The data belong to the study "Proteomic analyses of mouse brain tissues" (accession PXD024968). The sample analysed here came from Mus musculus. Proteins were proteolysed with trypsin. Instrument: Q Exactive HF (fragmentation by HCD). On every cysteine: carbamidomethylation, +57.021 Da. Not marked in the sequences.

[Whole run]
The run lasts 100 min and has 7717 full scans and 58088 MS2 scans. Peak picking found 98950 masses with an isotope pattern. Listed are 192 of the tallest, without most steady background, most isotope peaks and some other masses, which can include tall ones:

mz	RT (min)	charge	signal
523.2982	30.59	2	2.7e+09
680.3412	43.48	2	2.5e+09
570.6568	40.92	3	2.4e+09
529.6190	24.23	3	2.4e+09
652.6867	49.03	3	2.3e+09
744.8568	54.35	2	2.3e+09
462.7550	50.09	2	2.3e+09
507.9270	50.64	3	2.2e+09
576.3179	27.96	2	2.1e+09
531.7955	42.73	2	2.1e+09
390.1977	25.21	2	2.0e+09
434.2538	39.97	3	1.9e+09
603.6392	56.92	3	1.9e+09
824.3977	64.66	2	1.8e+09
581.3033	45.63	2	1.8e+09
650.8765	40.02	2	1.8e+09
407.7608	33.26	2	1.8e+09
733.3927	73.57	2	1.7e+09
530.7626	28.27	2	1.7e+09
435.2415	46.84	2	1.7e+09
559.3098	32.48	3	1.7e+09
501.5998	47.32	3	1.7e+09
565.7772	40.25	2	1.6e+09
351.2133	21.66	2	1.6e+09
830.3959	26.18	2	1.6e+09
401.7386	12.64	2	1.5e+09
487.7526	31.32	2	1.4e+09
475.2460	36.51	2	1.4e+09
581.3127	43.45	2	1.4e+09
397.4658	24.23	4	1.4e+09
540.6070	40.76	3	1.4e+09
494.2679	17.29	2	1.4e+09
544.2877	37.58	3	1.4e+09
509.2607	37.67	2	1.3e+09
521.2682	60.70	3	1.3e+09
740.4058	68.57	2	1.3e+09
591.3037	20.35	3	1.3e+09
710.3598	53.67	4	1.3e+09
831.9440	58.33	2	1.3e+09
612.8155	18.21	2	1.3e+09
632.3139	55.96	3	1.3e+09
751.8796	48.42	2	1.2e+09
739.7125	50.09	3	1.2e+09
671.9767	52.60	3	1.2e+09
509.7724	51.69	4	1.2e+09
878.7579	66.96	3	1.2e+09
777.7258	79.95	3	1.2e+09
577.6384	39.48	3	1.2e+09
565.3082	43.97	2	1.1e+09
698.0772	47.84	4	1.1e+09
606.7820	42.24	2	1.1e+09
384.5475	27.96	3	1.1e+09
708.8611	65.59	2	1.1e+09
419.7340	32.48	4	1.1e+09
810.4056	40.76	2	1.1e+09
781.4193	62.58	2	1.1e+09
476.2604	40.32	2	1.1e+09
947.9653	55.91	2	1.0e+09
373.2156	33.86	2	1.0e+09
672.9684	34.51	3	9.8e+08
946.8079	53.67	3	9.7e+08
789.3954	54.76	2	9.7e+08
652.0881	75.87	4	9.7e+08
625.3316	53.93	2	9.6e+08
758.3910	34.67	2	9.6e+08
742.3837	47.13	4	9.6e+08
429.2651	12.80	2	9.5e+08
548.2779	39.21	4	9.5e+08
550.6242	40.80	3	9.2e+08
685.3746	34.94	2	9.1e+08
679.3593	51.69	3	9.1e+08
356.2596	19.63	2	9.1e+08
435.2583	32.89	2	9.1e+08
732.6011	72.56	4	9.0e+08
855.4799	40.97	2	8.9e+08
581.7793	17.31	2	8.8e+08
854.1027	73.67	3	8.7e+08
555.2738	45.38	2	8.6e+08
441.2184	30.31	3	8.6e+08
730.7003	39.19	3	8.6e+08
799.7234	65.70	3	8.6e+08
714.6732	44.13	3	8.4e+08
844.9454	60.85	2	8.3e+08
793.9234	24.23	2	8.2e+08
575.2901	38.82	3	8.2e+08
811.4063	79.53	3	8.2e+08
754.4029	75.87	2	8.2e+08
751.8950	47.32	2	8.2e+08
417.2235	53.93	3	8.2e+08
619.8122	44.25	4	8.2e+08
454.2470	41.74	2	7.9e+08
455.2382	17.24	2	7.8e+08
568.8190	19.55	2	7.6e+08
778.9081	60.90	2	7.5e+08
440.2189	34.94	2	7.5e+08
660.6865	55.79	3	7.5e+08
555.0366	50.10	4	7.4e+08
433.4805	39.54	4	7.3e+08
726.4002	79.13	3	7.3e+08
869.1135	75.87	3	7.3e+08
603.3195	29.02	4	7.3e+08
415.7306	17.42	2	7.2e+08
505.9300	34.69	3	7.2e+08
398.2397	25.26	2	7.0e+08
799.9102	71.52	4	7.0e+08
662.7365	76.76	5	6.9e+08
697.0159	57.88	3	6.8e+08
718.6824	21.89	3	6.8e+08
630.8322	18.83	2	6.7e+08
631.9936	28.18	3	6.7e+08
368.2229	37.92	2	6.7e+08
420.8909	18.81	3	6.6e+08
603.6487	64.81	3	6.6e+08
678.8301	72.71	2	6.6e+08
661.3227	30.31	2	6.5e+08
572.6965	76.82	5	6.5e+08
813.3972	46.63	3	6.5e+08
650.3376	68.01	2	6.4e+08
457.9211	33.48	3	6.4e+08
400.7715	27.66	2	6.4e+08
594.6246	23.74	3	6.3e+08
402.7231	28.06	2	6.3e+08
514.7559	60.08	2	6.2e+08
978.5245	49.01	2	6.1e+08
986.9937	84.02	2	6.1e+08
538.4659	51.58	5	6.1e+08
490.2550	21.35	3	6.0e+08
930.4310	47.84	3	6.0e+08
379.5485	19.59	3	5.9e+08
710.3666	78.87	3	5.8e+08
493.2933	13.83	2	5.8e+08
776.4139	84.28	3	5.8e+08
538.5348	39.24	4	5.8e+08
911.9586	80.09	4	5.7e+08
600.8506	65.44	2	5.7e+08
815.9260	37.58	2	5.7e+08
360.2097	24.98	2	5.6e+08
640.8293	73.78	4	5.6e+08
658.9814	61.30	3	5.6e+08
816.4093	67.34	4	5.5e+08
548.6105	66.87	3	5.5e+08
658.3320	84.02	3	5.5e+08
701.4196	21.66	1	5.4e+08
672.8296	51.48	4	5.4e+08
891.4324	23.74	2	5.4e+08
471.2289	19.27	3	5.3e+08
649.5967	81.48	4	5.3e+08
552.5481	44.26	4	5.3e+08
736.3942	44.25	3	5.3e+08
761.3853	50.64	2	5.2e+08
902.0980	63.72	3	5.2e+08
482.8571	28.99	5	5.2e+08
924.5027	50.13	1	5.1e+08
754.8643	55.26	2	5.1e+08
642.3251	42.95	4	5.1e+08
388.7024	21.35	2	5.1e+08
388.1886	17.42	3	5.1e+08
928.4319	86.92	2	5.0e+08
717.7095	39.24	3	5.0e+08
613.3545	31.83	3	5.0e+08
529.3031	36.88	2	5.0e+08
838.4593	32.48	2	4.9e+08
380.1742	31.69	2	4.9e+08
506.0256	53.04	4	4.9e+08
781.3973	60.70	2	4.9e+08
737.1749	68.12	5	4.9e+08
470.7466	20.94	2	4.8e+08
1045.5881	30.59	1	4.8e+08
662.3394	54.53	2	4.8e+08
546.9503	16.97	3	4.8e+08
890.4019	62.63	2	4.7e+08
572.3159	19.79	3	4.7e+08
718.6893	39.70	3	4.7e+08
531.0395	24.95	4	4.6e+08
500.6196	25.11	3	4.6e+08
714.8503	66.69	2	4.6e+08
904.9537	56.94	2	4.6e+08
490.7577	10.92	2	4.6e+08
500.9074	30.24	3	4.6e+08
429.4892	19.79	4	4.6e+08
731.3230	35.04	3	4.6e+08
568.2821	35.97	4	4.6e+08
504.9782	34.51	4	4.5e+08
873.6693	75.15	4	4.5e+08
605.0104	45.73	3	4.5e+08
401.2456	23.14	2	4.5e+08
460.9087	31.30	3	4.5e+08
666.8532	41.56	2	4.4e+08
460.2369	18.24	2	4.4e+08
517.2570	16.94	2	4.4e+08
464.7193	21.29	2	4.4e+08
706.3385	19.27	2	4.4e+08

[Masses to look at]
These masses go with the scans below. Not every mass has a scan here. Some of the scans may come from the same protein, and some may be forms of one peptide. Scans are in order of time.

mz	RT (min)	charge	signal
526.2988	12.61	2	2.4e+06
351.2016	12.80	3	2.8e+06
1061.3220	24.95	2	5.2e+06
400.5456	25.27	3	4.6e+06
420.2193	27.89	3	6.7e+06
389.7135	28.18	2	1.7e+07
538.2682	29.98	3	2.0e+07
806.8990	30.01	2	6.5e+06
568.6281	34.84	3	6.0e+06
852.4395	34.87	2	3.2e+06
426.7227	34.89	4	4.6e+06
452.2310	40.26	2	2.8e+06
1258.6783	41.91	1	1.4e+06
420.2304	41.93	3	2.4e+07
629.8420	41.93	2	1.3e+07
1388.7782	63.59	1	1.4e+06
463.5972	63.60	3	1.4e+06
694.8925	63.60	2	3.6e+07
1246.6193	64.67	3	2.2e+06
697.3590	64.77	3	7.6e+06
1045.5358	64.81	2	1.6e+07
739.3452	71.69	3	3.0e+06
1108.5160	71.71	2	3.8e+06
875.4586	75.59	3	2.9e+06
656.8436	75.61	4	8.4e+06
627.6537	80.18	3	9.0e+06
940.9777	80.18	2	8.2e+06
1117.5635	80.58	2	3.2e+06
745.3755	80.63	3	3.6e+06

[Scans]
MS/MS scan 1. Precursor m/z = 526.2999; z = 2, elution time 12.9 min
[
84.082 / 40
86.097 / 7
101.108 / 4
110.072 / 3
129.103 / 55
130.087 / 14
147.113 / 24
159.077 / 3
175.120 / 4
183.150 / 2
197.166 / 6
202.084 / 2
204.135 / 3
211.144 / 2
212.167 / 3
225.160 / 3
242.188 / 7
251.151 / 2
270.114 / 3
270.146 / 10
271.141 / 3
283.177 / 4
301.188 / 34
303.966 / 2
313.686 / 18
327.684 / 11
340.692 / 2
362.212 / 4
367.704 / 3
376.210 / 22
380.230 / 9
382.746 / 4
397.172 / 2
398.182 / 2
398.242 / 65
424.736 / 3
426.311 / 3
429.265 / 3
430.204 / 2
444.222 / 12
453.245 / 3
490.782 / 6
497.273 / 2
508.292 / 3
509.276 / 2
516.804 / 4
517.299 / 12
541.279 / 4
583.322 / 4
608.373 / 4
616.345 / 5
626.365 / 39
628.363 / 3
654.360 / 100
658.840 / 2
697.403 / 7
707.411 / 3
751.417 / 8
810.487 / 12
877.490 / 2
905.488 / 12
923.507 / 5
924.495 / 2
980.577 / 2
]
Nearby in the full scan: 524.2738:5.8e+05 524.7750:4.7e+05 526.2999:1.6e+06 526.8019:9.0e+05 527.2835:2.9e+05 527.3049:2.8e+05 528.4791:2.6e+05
First choice: ASERPLPPGK - 0.99
Interpreted peaks: 84.082 immonium K-17; 86.097 immonium L/I; 101.108 immonium K; 129.103 y1-18; 130.087 y1-17; 147.113 y1; 159.077 b2; 183.150 int. PL-28; 204.135 y2; 211.144 int. PL; 271.141 b5^2+; 283.177 y3-18; 301.188 y3; 327.684 b6^2+; 376.210 b7^2+; 380.230 y4-18; 382.746 y7^2+; 398.242 y4; 424.736 b8^2+; 444.222 b4; 453.245 b9^2+; 490.782 y9^2+; 517.299 precursor-18^2+; 541.279 b5; 608.373 y6; 626.365 a6; 654.360 b6; 751.417 b7; 877.490 a9; 905.488 b9

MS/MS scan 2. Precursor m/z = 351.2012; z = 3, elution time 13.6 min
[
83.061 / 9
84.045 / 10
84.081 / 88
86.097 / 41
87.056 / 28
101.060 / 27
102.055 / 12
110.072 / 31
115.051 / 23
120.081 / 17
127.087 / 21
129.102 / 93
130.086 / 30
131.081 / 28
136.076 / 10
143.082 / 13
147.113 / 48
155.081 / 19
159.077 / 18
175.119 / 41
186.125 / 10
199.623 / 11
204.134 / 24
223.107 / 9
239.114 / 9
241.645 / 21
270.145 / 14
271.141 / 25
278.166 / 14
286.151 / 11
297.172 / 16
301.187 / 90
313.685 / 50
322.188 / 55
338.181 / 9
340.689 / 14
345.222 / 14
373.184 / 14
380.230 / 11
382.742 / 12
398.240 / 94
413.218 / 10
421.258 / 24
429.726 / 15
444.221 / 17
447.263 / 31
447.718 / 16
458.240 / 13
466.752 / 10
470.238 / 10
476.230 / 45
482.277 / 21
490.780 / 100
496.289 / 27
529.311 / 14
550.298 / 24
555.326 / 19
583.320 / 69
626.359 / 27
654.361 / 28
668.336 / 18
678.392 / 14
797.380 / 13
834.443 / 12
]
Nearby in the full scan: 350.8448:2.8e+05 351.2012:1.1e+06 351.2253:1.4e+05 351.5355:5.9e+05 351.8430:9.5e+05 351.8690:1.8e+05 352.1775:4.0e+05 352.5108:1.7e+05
Same neutral mass as scan 1, at another charge. The peaks in common include scan 1's b5^2+, b6, y1, y2, y3, y4, y7^2+ and y9^2+.
First choice: ASERPLPPGK - 0.99
Interpreted peaks: 84.045 immonium E-18; 84.081 immonium K-17; 86.097 immonium L/I; 102.055 immonium E; 129.102 y1-18; 130.086 y1-17; 131.081 a2; 147.113 y1; 159.077 b2; 186.125 y2-18; 199.623 y4^2+; 204.134 y2; 271.141 b5^2+; 301.187 y3; 373.184 int. SER; 380.230 y4-18; 382.742 y7^2+; 398.240 y4; 444.221 b4; 447.263 y8^2+; 470.238 int. SERP; 490.780 y9^2+; 496.289 int. ERPL; 626.359 a6; 654.361 b6

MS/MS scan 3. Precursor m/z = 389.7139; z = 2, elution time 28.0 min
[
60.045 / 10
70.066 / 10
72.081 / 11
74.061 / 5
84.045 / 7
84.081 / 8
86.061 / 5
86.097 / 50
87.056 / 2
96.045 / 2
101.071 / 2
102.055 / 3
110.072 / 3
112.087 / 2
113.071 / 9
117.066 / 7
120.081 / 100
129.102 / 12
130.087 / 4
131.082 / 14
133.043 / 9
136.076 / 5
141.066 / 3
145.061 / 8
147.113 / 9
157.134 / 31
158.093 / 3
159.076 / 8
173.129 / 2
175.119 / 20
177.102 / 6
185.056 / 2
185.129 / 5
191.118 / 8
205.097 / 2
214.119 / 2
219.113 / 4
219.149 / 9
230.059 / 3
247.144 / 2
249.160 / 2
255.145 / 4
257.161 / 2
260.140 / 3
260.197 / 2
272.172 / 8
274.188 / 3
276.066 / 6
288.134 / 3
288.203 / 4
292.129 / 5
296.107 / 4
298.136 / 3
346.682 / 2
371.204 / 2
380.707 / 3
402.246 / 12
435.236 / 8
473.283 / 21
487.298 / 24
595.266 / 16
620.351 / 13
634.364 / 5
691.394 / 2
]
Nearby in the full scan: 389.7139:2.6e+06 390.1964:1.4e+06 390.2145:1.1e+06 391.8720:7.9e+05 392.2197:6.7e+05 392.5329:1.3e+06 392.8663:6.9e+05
First choice: SGFVNVR - 0.80
Interpreted peaks: 60.045 a1; 72.081 immonium V; 87.056 immonium N; 112.087 immonium R-17; 117.066 a2; 120.081 immonium F; 145.061 b2; 158.093 y1-17; 175.119 y1; 257.161 y2-17; 274.188 y2; 292.129 b3; 371.204 y3-17; 380.707 precursor-18^2+; 487.298 y4; 634.364 y5; 691.394 y6

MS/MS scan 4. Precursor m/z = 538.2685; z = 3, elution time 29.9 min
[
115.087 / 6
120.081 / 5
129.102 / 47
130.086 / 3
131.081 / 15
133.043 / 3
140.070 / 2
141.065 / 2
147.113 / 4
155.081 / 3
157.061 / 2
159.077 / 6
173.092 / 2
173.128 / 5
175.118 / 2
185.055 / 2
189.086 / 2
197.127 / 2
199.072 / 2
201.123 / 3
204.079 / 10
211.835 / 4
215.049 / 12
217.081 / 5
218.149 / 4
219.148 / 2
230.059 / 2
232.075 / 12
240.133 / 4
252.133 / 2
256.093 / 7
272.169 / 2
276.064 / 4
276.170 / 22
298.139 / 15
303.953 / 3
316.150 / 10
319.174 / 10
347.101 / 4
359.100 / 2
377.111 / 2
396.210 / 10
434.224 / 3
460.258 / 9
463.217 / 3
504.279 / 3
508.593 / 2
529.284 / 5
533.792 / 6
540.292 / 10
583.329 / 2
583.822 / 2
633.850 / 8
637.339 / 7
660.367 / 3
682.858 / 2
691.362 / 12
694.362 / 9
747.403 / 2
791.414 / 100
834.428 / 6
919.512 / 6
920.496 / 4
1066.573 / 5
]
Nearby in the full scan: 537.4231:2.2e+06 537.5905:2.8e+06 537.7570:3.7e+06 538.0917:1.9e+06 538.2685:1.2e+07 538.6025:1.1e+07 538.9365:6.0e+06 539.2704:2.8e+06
First choice: ACDTVFKPGPPGNPR - 0.99
Interpreted peaks: 120.081 immonium F; 133.043 immonium C(cam); 155.081 int. PG; 173.128 int. TV-28; 175.118 y1; 189.086 int. DT-28; 199.072 int. DT-18; 201.123 int. TV; 204.079 a2; 217.081 int. DT; 232.075 b2; 252.133 int. PGP; 272.169 y2; 276.064 int. CD; 276.170 int. FK; 298.139 int. DTV-18; 316.150 int. DTV; 319.174 y6^2+; 347.101 b3; 359.100 int. CDT-18; 377.111 int. CDT; 396.210 y8^2+; 460.258 y9^2+; 463.217 int. DTVF; 533.792 y10^2+; 540.292 y5; 583.329 y11^2+; 633.850 y12^2+; 637.339 y6; 682.858 y13-17^2+; 691.362 y13^2+; 694.362 y7; 791.414 y8; 919.512 y9; 1066.573 y10

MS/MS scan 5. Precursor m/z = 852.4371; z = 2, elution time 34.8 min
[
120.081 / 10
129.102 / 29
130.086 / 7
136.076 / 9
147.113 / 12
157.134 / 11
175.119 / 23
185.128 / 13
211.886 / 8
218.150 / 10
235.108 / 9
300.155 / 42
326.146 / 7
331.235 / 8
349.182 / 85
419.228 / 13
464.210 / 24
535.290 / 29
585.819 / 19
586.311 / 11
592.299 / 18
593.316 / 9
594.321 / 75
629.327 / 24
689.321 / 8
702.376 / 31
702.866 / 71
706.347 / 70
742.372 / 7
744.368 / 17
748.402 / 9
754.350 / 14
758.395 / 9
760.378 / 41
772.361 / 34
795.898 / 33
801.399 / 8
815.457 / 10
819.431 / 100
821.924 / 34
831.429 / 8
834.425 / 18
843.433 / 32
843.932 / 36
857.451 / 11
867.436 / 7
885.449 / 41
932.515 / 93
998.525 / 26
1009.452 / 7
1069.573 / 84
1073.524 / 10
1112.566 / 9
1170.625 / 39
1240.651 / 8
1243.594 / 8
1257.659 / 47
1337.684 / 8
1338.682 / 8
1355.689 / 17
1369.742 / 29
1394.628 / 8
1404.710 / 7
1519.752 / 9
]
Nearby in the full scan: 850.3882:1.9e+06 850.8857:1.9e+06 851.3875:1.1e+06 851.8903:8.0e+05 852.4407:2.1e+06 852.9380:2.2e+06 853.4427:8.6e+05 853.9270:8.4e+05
First choice: IADFSTHLINKDSSR - 0.99
Interpreted peaks: 120.081 immonium F; 157.134 a2; 175.119 y1; 185.128 b2; 235.108 int. FS; 300.155 b3; 326.146 int. STH; 349.182 y3; 464.210 y4; 535.290 y9^2+; 585.819 y10^2+; 592.299 y5; 629.327 y11^2+; 689.321 y6-17; 702.866 y12^2+; 706.347 y6; 744.368 a7; 754.350 b7-18; 760.378 y13^2+; 772.361 b7; 795.898 y14^2+; 819.431 y7; 843.433 precursor-18^2+; 843.932 precursor-17^2+; 857.451 a8; 867.436 b8-18; 885.449 b8; 932.515 y8; 998.525 b9; 1069.573 y9; 1112.566 b10; 1170.625 y10; 1240.651 b11; 1257.659 y11; 1337.684 b12-18; 1338.682 b12-17; 1355.689 b12; 1404.710 y12; 1519.752 y13

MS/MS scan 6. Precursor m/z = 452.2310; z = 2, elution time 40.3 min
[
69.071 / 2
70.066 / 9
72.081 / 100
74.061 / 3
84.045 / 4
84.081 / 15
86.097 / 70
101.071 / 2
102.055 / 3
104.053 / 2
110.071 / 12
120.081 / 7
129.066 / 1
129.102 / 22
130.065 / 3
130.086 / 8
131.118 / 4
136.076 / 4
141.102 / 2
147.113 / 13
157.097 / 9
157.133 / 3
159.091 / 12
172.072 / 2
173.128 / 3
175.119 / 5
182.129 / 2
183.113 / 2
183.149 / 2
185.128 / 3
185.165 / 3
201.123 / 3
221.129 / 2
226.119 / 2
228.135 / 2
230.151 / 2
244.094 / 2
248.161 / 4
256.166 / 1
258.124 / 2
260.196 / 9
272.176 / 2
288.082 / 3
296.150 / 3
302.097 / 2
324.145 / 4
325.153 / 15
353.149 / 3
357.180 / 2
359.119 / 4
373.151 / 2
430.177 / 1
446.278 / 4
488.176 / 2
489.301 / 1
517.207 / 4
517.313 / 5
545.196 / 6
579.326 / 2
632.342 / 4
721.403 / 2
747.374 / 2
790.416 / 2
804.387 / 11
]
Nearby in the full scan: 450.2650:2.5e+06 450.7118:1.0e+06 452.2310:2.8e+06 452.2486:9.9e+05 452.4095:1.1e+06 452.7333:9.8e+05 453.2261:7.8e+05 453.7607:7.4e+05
First choice: VGDDAWIK - 0.99
Interpreted peaks: 72.081 immonium V; 84.081 immonium K-17; 86.097 immonium L/I; 129.102 a2; 130.086 y1-17; 147.113 y1; 157.097 b2; 159.091 immonium W; 258.124 int. AW; 260.196 y2; 288.082 int. GDD; 302.097 int. DDA; 359.119 int. GDDA; 373.151 int. DAW; 446.278 y3; 488.176 int. DDAW; 517.313 y4; 632.342 y5; 747.374 y6; 804.387 y7

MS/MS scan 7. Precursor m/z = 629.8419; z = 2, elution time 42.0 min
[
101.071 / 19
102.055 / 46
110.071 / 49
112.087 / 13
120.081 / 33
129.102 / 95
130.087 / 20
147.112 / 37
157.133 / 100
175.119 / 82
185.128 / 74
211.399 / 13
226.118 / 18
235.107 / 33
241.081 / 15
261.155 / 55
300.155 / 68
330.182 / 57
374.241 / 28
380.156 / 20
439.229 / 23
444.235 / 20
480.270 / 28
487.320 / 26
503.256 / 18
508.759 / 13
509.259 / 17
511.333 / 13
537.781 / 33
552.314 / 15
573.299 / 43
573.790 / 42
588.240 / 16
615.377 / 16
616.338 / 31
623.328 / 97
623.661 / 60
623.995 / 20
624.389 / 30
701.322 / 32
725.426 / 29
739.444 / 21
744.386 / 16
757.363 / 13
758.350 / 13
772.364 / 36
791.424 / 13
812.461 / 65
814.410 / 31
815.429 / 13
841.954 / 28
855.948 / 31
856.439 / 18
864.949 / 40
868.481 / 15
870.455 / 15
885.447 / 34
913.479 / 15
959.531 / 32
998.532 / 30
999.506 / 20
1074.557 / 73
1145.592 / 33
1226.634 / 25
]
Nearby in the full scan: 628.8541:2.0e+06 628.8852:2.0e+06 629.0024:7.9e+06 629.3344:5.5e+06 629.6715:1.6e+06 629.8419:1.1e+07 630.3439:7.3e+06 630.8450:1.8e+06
Relative to scan 5, the neutral mass is about 445.19 Da lighter. Shared peaks include that scan's b2, b3, b7, b8 and b9. Shifted by that mass: that scan's y5 to 147.112 (y1 here), y6 to 261.155 (y2 here), y7 to 374.241 (y3 here), y8 to 487.320 (y4 here), y9 to 624.389 (y5 here).
First choice: IADFSTHLINK - 0.99
Interpreted peaks: 110.071 immonium H; 120.081 immonium F; 129.102 y1-18; 130.087 y1-17; 147.112 y1; 157.133 a2; 185.128 b2; 235.107 int. FS; 261.155 y2; 300.155 b3; 374.241 y3; 439.229 int. STHL; 480.270 y8^2+; 487.320 y4; 537.781 y9^2+; 573.299 y10^2+; 624.389 y5; 725.426 y6; 772.364 b7; 812.461 y7; 885.447 b8; 959.531 y8; 998.532 b9; 1074.557 y9; 1145.592 y10

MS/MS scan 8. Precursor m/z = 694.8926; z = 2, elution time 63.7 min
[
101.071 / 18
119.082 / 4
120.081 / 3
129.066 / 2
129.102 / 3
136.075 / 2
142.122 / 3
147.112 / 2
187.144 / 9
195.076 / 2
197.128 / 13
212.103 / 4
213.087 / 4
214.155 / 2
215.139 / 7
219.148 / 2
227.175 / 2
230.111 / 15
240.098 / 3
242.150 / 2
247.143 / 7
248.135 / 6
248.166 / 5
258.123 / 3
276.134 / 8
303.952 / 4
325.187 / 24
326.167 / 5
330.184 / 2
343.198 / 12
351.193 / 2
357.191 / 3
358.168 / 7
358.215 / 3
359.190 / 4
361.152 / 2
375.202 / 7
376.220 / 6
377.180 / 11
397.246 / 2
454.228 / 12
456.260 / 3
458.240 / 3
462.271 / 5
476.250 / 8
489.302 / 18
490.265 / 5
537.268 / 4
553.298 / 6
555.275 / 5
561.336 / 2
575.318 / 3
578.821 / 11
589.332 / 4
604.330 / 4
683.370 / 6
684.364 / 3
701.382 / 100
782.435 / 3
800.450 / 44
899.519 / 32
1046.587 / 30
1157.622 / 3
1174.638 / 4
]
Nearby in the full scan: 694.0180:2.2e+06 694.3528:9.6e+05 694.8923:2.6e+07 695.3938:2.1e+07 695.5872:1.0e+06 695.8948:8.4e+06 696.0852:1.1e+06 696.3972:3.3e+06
First choice: ITQFVVPDLQTK - 0.99
Interpreted peaks: 101.071 immonium Q; 120.081 immonium F; 129.102 y1-18; 147.112 y1; 187.144 a2; 197.128 b2-18; 212.103 int. TQ-18; 213.087 int. PD; 214.155 int. LQ-28; 215.139 b2; 219.148 int. FV-28; 230.111 int. TQ; 242.150 int. LQ; 247.143 int. FV; 276.134 int. QF; 325.187 b3-18; 326.167 b3-17; 343.198 b3; 351.193 y6^2+; 359.190 y3-17; 375.202 int. QFV; 376.220 y3; 377.180 int. TQF; 454.228 int. PDLQ; 462.271 a4; 476.250 int. TQFV; 489.302 y4; 490.265 b4; 555.275 int. PDLQT; 561.336 a5; 578.821 y10-18^2+; 589.332 b5; 604.330 y5; 683.370 y6-18; 701.382 y6; 782.435 y7-18; 800.450 y7; 899.519 y8; 1046.587 y9; 1157.622 y10-17; 1174.638 y10

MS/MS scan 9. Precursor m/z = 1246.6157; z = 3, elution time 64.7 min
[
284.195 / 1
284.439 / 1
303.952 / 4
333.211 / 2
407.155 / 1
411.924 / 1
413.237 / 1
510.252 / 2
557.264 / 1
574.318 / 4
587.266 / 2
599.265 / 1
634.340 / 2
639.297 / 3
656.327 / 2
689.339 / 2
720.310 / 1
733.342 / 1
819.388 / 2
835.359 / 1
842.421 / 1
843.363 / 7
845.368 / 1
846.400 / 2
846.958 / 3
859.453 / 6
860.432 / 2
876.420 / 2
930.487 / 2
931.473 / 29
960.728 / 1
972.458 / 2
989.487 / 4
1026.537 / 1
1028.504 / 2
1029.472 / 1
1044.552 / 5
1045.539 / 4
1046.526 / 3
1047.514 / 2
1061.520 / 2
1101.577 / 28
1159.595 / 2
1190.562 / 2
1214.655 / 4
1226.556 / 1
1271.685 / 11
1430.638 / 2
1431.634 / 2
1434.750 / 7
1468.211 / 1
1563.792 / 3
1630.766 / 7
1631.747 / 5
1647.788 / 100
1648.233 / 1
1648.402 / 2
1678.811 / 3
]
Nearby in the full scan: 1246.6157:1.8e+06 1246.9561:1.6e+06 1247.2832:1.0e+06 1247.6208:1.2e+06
First choice: VDQLQEGCSYYFRVLAENEYGIGLPAETAESVK with an M+2 precursor - 0.60; or VDQLQEGCSYYFRVLAEN[Deamidated]EYGIGLPAETAESVK with an M+1 precursor - 0.25
Either deamidation, or the instrument picked a heavier isotope.
Interpreted peaks (top candidate): 284.195 int. VLA; 333.211 y3; 407.155 int. NEY; 413.237 int. VLAE; 599.265 int. PAETAE; 634.340 y6; 931.473 y9; 1026.537 y10-18; 1044.552 y10; 1045.539 y20^2+; 1101.577 y11; 1214.655 y12; 1271.685 y13; 1434.750 y14; 1563.792 y15; 1631.747 y29-18^2+

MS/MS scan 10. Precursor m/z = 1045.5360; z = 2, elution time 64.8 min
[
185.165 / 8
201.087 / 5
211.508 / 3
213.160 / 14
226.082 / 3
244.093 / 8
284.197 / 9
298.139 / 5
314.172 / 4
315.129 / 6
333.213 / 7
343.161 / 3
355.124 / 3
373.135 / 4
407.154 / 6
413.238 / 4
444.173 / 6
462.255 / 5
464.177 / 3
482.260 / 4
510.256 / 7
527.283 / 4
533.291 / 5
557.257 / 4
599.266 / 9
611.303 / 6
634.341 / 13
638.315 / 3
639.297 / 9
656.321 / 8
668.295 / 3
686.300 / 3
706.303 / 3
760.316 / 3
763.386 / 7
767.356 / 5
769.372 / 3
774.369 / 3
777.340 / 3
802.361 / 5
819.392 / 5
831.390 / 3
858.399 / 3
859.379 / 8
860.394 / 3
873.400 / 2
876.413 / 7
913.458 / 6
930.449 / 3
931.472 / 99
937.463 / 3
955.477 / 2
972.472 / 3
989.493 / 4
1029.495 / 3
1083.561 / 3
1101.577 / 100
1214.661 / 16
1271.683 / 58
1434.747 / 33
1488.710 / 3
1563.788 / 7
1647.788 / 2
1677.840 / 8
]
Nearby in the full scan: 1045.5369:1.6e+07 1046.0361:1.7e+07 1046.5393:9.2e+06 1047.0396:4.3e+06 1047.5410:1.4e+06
First choice: VLAENEYGIGLPAETAESVK - 0.99
Interpreted peaks: 185.165 a2; 201.087 int. AE; 213.160 b2; 226.082 int. EN-18; 244.093 int. EN; 284.197 b3; 298.139 int. PAE; 314.172 int. LAE; 315.129 int. AEN; 333.213 y3; 355.124 int. ENE-18; 373.135 int. ENE; 407.154 int. NEY; 413.238 b4; 444.173 int. AENE; 462.255 y4; 464.177 int. NEYG; 510.256 b5-17; 527.283 b5; 533.291 y5; 599.266 int. PAETAE; 634.341 y6; 638.315 b6-18; 639.297 b6-17; 656.321 b6; 763.386 y7; 802.361 b7-17; 819.392 b7; 858.399 b8-18; 859.379 b8-17; 876.413 b8; 913.458 y9-18; 930.449 y18-18^2+; 931.472 y9; 972.472 b9-17; 989.493 b9; 1029.495 b10-17; 1083.561 y11-18; 1101.577 y11; 1214.661 y12; 1271.683 y13; 1434.747 y14; 1563.788 y15; 1677.840 y16

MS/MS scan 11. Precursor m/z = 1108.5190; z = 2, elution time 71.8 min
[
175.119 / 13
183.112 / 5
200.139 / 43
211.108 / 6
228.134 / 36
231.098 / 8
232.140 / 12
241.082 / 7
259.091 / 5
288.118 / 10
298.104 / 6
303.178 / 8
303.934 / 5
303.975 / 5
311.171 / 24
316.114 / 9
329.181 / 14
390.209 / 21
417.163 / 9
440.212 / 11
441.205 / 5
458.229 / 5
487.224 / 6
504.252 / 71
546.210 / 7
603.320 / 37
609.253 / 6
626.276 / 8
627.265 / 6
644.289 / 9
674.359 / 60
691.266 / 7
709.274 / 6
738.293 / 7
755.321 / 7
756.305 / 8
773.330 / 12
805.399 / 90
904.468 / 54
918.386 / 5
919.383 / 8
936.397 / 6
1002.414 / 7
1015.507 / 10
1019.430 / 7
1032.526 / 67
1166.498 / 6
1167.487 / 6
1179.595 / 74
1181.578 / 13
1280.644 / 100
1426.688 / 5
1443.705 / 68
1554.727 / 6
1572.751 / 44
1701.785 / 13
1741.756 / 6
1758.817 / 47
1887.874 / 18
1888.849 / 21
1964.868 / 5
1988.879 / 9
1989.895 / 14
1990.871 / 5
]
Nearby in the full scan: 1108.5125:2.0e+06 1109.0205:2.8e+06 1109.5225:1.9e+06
First choice: NLTEGEEYTFQVMAVNSAGR - 0.99
Interpreted peaks: 175.119 y1; 200.139 a2; 211.108 b2-17; 228.134 b2; 231.098 int. TE; 232.140 y2; 241.082 int. EE-18; 259.091 int. EE; 288.118 int. TEG; 298.104 int. EGE-18; 303.178 y3; 311.171 b3-18; 316.114 int. EGE; 329.181 b3; 390.209 y4; 417.163 int. TEGE; 440.212 b4-18; 458.229 b4; 487.224 y5-17; 504.252 y5; 603.320 y6; 626.276 b6-18; 627.265 b6-17; 644.289 b6; 674.359 y7; 755.321 b7-18; 756.305 b7-17; 773.330 b7; 805.399 y8; 904.468 y9; 918.386 b8-18; 936.397 b8; 1015.507 y10-17; 1019.430 b9-18; 1032.526 y10; 1166.498 b10-18; 1167.487 b10-17; 1179.595 y11; 1280.644 y12; 1426.688 y13-17; 1443.705 y13; 1554.727 y14-18; 1572.751 y14; 1701.785 y15; 1758.817 y16; 1887.874 y17

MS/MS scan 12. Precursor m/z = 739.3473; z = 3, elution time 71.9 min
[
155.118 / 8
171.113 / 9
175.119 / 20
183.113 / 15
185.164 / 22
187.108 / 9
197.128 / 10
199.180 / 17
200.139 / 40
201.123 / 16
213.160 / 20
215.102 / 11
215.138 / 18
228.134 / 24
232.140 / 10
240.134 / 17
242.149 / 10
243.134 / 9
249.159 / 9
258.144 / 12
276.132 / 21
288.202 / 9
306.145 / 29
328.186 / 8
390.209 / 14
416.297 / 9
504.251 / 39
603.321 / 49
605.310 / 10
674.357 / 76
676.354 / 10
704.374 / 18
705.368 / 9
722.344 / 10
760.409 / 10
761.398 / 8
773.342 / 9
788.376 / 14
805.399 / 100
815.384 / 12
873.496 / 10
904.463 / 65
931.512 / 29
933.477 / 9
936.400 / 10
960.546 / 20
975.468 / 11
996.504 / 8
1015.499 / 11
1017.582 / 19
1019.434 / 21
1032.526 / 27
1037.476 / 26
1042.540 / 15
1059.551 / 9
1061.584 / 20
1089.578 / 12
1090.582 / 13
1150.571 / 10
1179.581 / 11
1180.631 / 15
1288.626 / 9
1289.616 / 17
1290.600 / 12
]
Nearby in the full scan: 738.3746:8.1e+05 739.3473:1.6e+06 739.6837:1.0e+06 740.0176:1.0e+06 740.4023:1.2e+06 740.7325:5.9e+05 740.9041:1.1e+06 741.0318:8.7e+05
Same neutral mass as scan 11, at another charge and at about the same time. The peaks in common include scan 11's y4, y5, y6, y7, y8, y9, y10 and y11.
First choice: NLTEGEEYTFQVMAVNSAGR - 0.99
Interpreted peaks: 171.113 int. AV; 175.119 y1; 197.128 int. LT-18; 200.139 a2; 215.138 int. LT; 228.134 b2; 232.140 y2; 276.132 int. FQ; 390.209 y4; 504.251 y5; 603.321 y6; 674.357 y7; 788.376 y8-17; 805.399 y8; 904.463 y9; 936.400 b8; 1015.499 y10-17; 1019.434 b9-18; 1032.526 y10; 1179.581 y11

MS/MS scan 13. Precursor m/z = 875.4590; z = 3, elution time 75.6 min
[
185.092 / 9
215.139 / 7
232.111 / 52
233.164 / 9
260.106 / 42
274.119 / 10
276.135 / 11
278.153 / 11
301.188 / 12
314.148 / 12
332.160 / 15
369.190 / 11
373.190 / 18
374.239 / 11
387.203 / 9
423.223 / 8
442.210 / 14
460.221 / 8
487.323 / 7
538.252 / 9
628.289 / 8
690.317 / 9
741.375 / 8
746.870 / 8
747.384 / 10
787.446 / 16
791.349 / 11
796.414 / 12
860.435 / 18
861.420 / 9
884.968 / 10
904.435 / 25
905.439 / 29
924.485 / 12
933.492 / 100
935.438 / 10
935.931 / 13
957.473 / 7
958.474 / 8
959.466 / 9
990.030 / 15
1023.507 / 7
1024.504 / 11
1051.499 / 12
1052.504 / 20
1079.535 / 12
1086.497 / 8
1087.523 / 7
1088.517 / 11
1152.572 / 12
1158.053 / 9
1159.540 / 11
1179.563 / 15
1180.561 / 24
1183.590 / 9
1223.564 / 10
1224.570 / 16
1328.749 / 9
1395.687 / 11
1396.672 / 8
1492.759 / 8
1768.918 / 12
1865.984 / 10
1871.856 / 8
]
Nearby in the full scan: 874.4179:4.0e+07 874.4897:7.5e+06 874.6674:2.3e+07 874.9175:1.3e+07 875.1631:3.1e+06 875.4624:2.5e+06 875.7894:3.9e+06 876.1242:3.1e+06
First choice: CVLSWLPPLDDGGAKIDHYIVQK - 0.90
Interpreted peaks: 232.111 a2; 260.106 b2; 274.119 int. SW; 369.190 int. LSW-18; 373.190 b3; 374.239 y3; 387.203 int. LSW; 423.223 int. PPLD; 442.210 b4-18; 460.221 b4; 487.323 y4; 538.252 int. PPLDD; 628.289 b5-18; 741.375 b6-18; 787.446 y6; 884.968 y16^2+; 924.485 y17-18^2+; 933.492 y17^2+; 990.030 y18^2+; 1768.918 y16; 1865.984 y17

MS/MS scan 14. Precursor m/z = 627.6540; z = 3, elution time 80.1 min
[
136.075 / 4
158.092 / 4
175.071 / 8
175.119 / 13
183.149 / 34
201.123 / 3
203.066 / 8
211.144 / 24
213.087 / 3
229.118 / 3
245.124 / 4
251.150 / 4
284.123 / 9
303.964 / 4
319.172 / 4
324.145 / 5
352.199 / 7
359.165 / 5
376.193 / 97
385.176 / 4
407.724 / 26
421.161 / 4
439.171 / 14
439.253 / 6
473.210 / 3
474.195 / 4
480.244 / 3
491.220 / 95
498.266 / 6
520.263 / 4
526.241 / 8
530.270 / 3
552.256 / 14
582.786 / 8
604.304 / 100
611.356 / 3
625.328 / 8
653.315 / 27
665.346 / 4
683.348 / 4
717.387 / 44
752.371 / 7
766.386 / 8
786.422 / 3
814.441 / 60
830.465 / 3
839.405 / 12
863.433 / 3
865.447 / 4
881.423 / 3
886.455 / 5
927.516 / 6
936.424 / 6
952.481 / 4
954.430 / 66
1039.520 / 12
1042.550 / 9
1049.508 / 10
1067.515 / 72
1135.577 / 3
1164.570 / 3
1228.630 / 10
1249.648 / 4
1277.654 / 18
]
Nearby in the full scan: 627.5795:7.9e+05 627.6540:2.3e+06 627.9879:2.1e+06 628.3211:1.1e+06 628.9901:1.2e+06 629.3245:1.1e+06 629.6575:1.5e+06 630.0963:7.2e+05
First choice: DSVTLHWDLPLIDGGSR - 0.99
Interpreted peaks: 158.092 y1-17; 175.071 a2; 175.119 y1; 183.149 int. LP-28; 201.123 int. VT; 203.066 b2; 211.144 int. LP; 229.118 int. DL; 245.124 y2-17; 251.150 int. LH; 284.123 b3-18; 319.172 y3; 324.145 int. HW; 352.199 int. TLH; 359.165 y4-17; 376.193 y4; 407.724 y8^2+; 439.171 int. HWD; 439.253 int. DLPL; 473.210 y5-18; 474.195 y5-17; 491.220 y5; 552.256 int. LHWD; 582.786 b10^2+; 604.304 y6; 683.348 y12^2+; 717.387 y7; 814.441 y8; 839.405 b7; 927.516 y9; 936.424 b8-18; 954.430 b8; 1039.520 a9; 1042.550 y10; 1049.508 b9-18; 1067.515 b9; 1164.570 b10; 1228.630 y11; 1249.648 a11; 1277.654 b11

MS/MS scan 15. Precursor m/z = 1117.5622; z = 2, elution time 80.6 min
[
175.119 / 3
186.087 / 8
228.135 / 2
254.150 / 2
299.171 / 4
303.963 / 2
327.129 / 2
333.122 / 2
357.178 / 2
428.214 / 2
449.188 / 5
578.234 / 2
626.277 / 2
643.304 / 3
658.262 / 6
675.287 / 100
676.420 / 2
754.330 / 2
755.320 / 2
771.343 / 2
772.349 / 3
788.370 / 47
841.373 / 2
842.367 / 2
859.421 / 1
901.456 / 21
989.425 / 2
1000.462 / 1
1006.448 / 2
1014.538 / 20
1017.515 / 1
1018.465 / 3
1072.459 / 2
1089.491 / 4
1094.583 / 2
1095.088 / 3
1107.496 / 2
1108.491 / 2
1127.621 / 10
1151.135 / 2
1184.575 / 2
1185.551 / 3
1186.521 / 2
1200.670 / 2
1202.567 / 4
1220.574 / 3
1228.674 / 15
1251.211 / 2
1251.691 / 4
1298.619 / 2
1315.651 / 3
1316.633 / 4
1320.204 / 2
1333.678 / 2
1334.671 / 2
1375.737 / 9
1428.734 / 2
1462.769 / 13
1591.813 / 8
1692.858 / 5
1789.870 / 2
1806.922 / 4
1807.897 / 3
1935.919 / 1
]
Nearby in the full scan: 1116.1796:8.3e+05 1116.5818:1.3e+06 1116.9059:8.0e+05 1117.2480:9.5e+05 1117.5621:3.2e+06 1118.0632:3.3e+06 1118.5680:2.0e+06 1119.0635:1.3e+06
First choice: ANIENTESFTLLIIPECNR - 0.99
Interpreted peaks: 175.119 y1; 186.087 b2; 228.135 int. NI; 299.171 b3; 357.178 int. NIE; 428.214 b4; 449.188 y3; 578.234 y4; 626.277 b6-17; 643.304 b6; 658.262 y5-17; 675.287 y5; 754.330 b7-18; 755.320 b7-17; 771.343 y6-17; 772.349 b7; 788.370 y6; 841.373 b8-18; 901.456 y7; 989.425 b9-17; 1006.448 b9; 1014.538 y8; 1089.491 b10-18; 1107.496 b10; 1108.491 b10 M+1; 1127.621 y9; 1202.567 b11-18; 1220.574 b11; 1228.674 y10; 1315.651 b12-18; 1316.633 b12-17; 1375.737 y11; 1428.734 b13-18; 1462.769 y12; 1591.813 y13; 1692.858 y14; 1789.870 y15-17

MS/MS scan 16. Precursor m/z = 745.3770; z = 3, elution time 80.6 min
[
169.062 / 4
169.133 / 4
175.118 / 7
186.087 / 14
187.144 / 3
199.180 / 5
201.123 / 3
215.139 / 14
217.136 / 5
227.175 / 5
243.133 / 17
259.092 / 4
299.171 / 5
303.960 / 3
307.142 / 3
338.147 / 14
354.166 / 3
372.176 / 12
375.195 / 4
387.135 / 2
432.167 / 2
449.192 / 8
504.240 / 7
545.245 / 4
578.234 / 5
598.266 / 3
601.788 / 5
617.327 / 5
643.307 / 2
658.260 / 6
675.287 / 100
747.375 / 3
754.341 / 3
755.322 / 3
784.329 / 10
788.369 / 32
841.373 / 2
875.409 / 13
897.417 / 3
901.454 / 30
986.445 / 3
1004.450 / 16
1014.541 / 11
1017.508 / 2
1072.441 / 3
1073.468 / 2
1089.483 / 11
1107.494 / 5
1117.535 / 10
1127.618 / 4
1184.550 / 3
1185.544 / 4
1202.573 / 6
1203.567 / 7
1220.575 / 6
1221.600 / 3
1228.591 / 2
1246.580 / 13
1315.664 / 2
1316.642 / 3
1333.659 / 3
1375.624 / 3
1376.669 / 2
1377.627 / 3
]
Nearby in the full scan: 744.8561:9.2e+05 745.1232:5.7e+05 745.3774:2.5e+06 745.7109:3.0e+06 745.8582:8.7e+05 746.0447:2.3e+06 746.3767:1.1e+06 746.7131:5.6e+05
The same neutral mass as scan 15, in a different charge state and at about the same time. The peaks in common include that scan's y1, y3, y4, y5, y6, y7, y8 and y9.
First choice: ANIENTESFTLLIIPECNR - 0.99
Interpreted peaks: 169.062 b2-17; 175.118 y1; 186.087 b2; 187.144 int. TL-28; 199.180 int. LL-28; 215.139 int. TL; 227.175 int. LL; 299.171 b3; 338.147 y5^2+; 387.135 int. PEC; 432.167 y3-17; 449.192 y3; 578.234 y4; 643.307 b6; 658.260 y5-17; 675.287 y5; 754.341 b7-18; 755.322 b7-17; 788.369 y6; 841.373 b8-18; 901.454 y7; 1014.541 y8; 1089.483 b10-18; 1107.494 b10; 1127.618 y9; 1202.573 b11-18; 1203.567 b11-18 M+1; 1220.575 b11; 1316.642 b12-17; 1333.659 b12
Probable co-eluting peptide: IEELEEEIEAER (2+), giving 243.133 b2; 372.176 b3; 375.195 y3; 504.240 y4; 617.327 y5; 875.409 y7; 1004.450 y8; 1117.535 y9; 1185.544 b10; 1246.580 y10; 1375.624 y11

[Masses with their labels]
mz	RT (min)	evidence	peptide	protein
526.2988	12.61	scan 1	ASERPLPPGK	Ttn
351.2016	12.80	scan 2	ASERPLPPGK	Ttn
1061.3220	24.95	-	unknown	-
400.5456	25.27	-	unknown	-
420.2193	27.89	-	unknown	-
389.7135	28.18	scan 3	SGFVNVR (uncertain)	Ttn, if the peptide is right
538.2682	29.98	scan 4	ACDTVFKPGPPGNPR	Ttn
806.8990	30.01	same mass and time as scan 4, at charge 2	ACDTVFKPGPPGNPR	Ttn
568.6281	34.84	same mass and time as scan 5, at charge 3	IADFSTHLINKDSSR	Ttn
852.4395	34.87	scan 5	IADFSTHLINKDSSR	Ttn
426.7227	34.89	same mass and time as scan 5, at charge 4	IADFSTHLINKDSSR	Ttn
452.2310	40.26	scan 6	VGDDAWIK	Ttn
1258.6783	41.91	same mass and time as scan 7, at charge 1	IADFSTHLINK	Ttn
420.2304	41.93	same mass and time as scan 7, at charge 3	IADFSTHLINK	Ttn
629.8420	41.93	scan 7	IADFSTHLINK	Ttn
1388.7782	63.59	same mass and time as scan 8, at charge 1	ITQFVVPDLQTK	Ttn
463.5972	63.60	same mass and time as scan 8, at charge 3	ITQFVVPDLQTK	Ttn
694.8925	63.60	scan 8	ITQFVVPDLQTK	Ttn
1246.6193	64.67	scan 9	VDQLQEGCSYYFRVLAENEYGIGLPAETAESVK with an M+2 precursor (uncertain)	Ttn
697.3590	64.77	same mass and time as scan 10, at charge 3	VLAENEYGIGLPAETAESVK	Ttn
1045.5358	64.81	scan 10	VLAENEYGIGLPAETAESVK	Ttn
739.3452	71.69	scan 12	NLTEGEEYTFQVMAVNSAGR	Ttn
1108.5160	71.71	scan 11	NLTEGEEYTFQVMAVNSAGR	Ttn
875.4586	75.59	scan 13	CVLSWLPPLDDGGAKIDHYIVQK	Ttn
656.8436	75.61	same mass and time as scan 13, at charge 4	CVLSWLPPLDDGGAKIDHYIVQK	Ttn
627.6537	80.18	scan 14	DSVTLHWDLPLIDGGSR	Ttn
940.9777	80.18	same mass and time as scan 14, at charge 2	DSVTLHWDLPLIDGGSR	Ttn
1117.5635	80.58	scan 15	ANIENTESFTLLIIPECNR	Ttn
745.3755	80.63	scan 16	ANIENTESFTLLIIPECNR	Ttn

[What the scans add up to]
- Scans 1, 2, 4, 5, 6, 7, 8, 9, 10, 11, 12, 13, 14, 15 and 16: 12 peptides of Titin (Ttn, A2ASS6). These scans cover residues 22503-22510, 22519-22530, 22610-22628, 22671-22687, 22815-22834, 23301-23315, 23361-23383, 23538-23552 and 23801-23843 of its 35213 residues. Scan 3 may belong here too.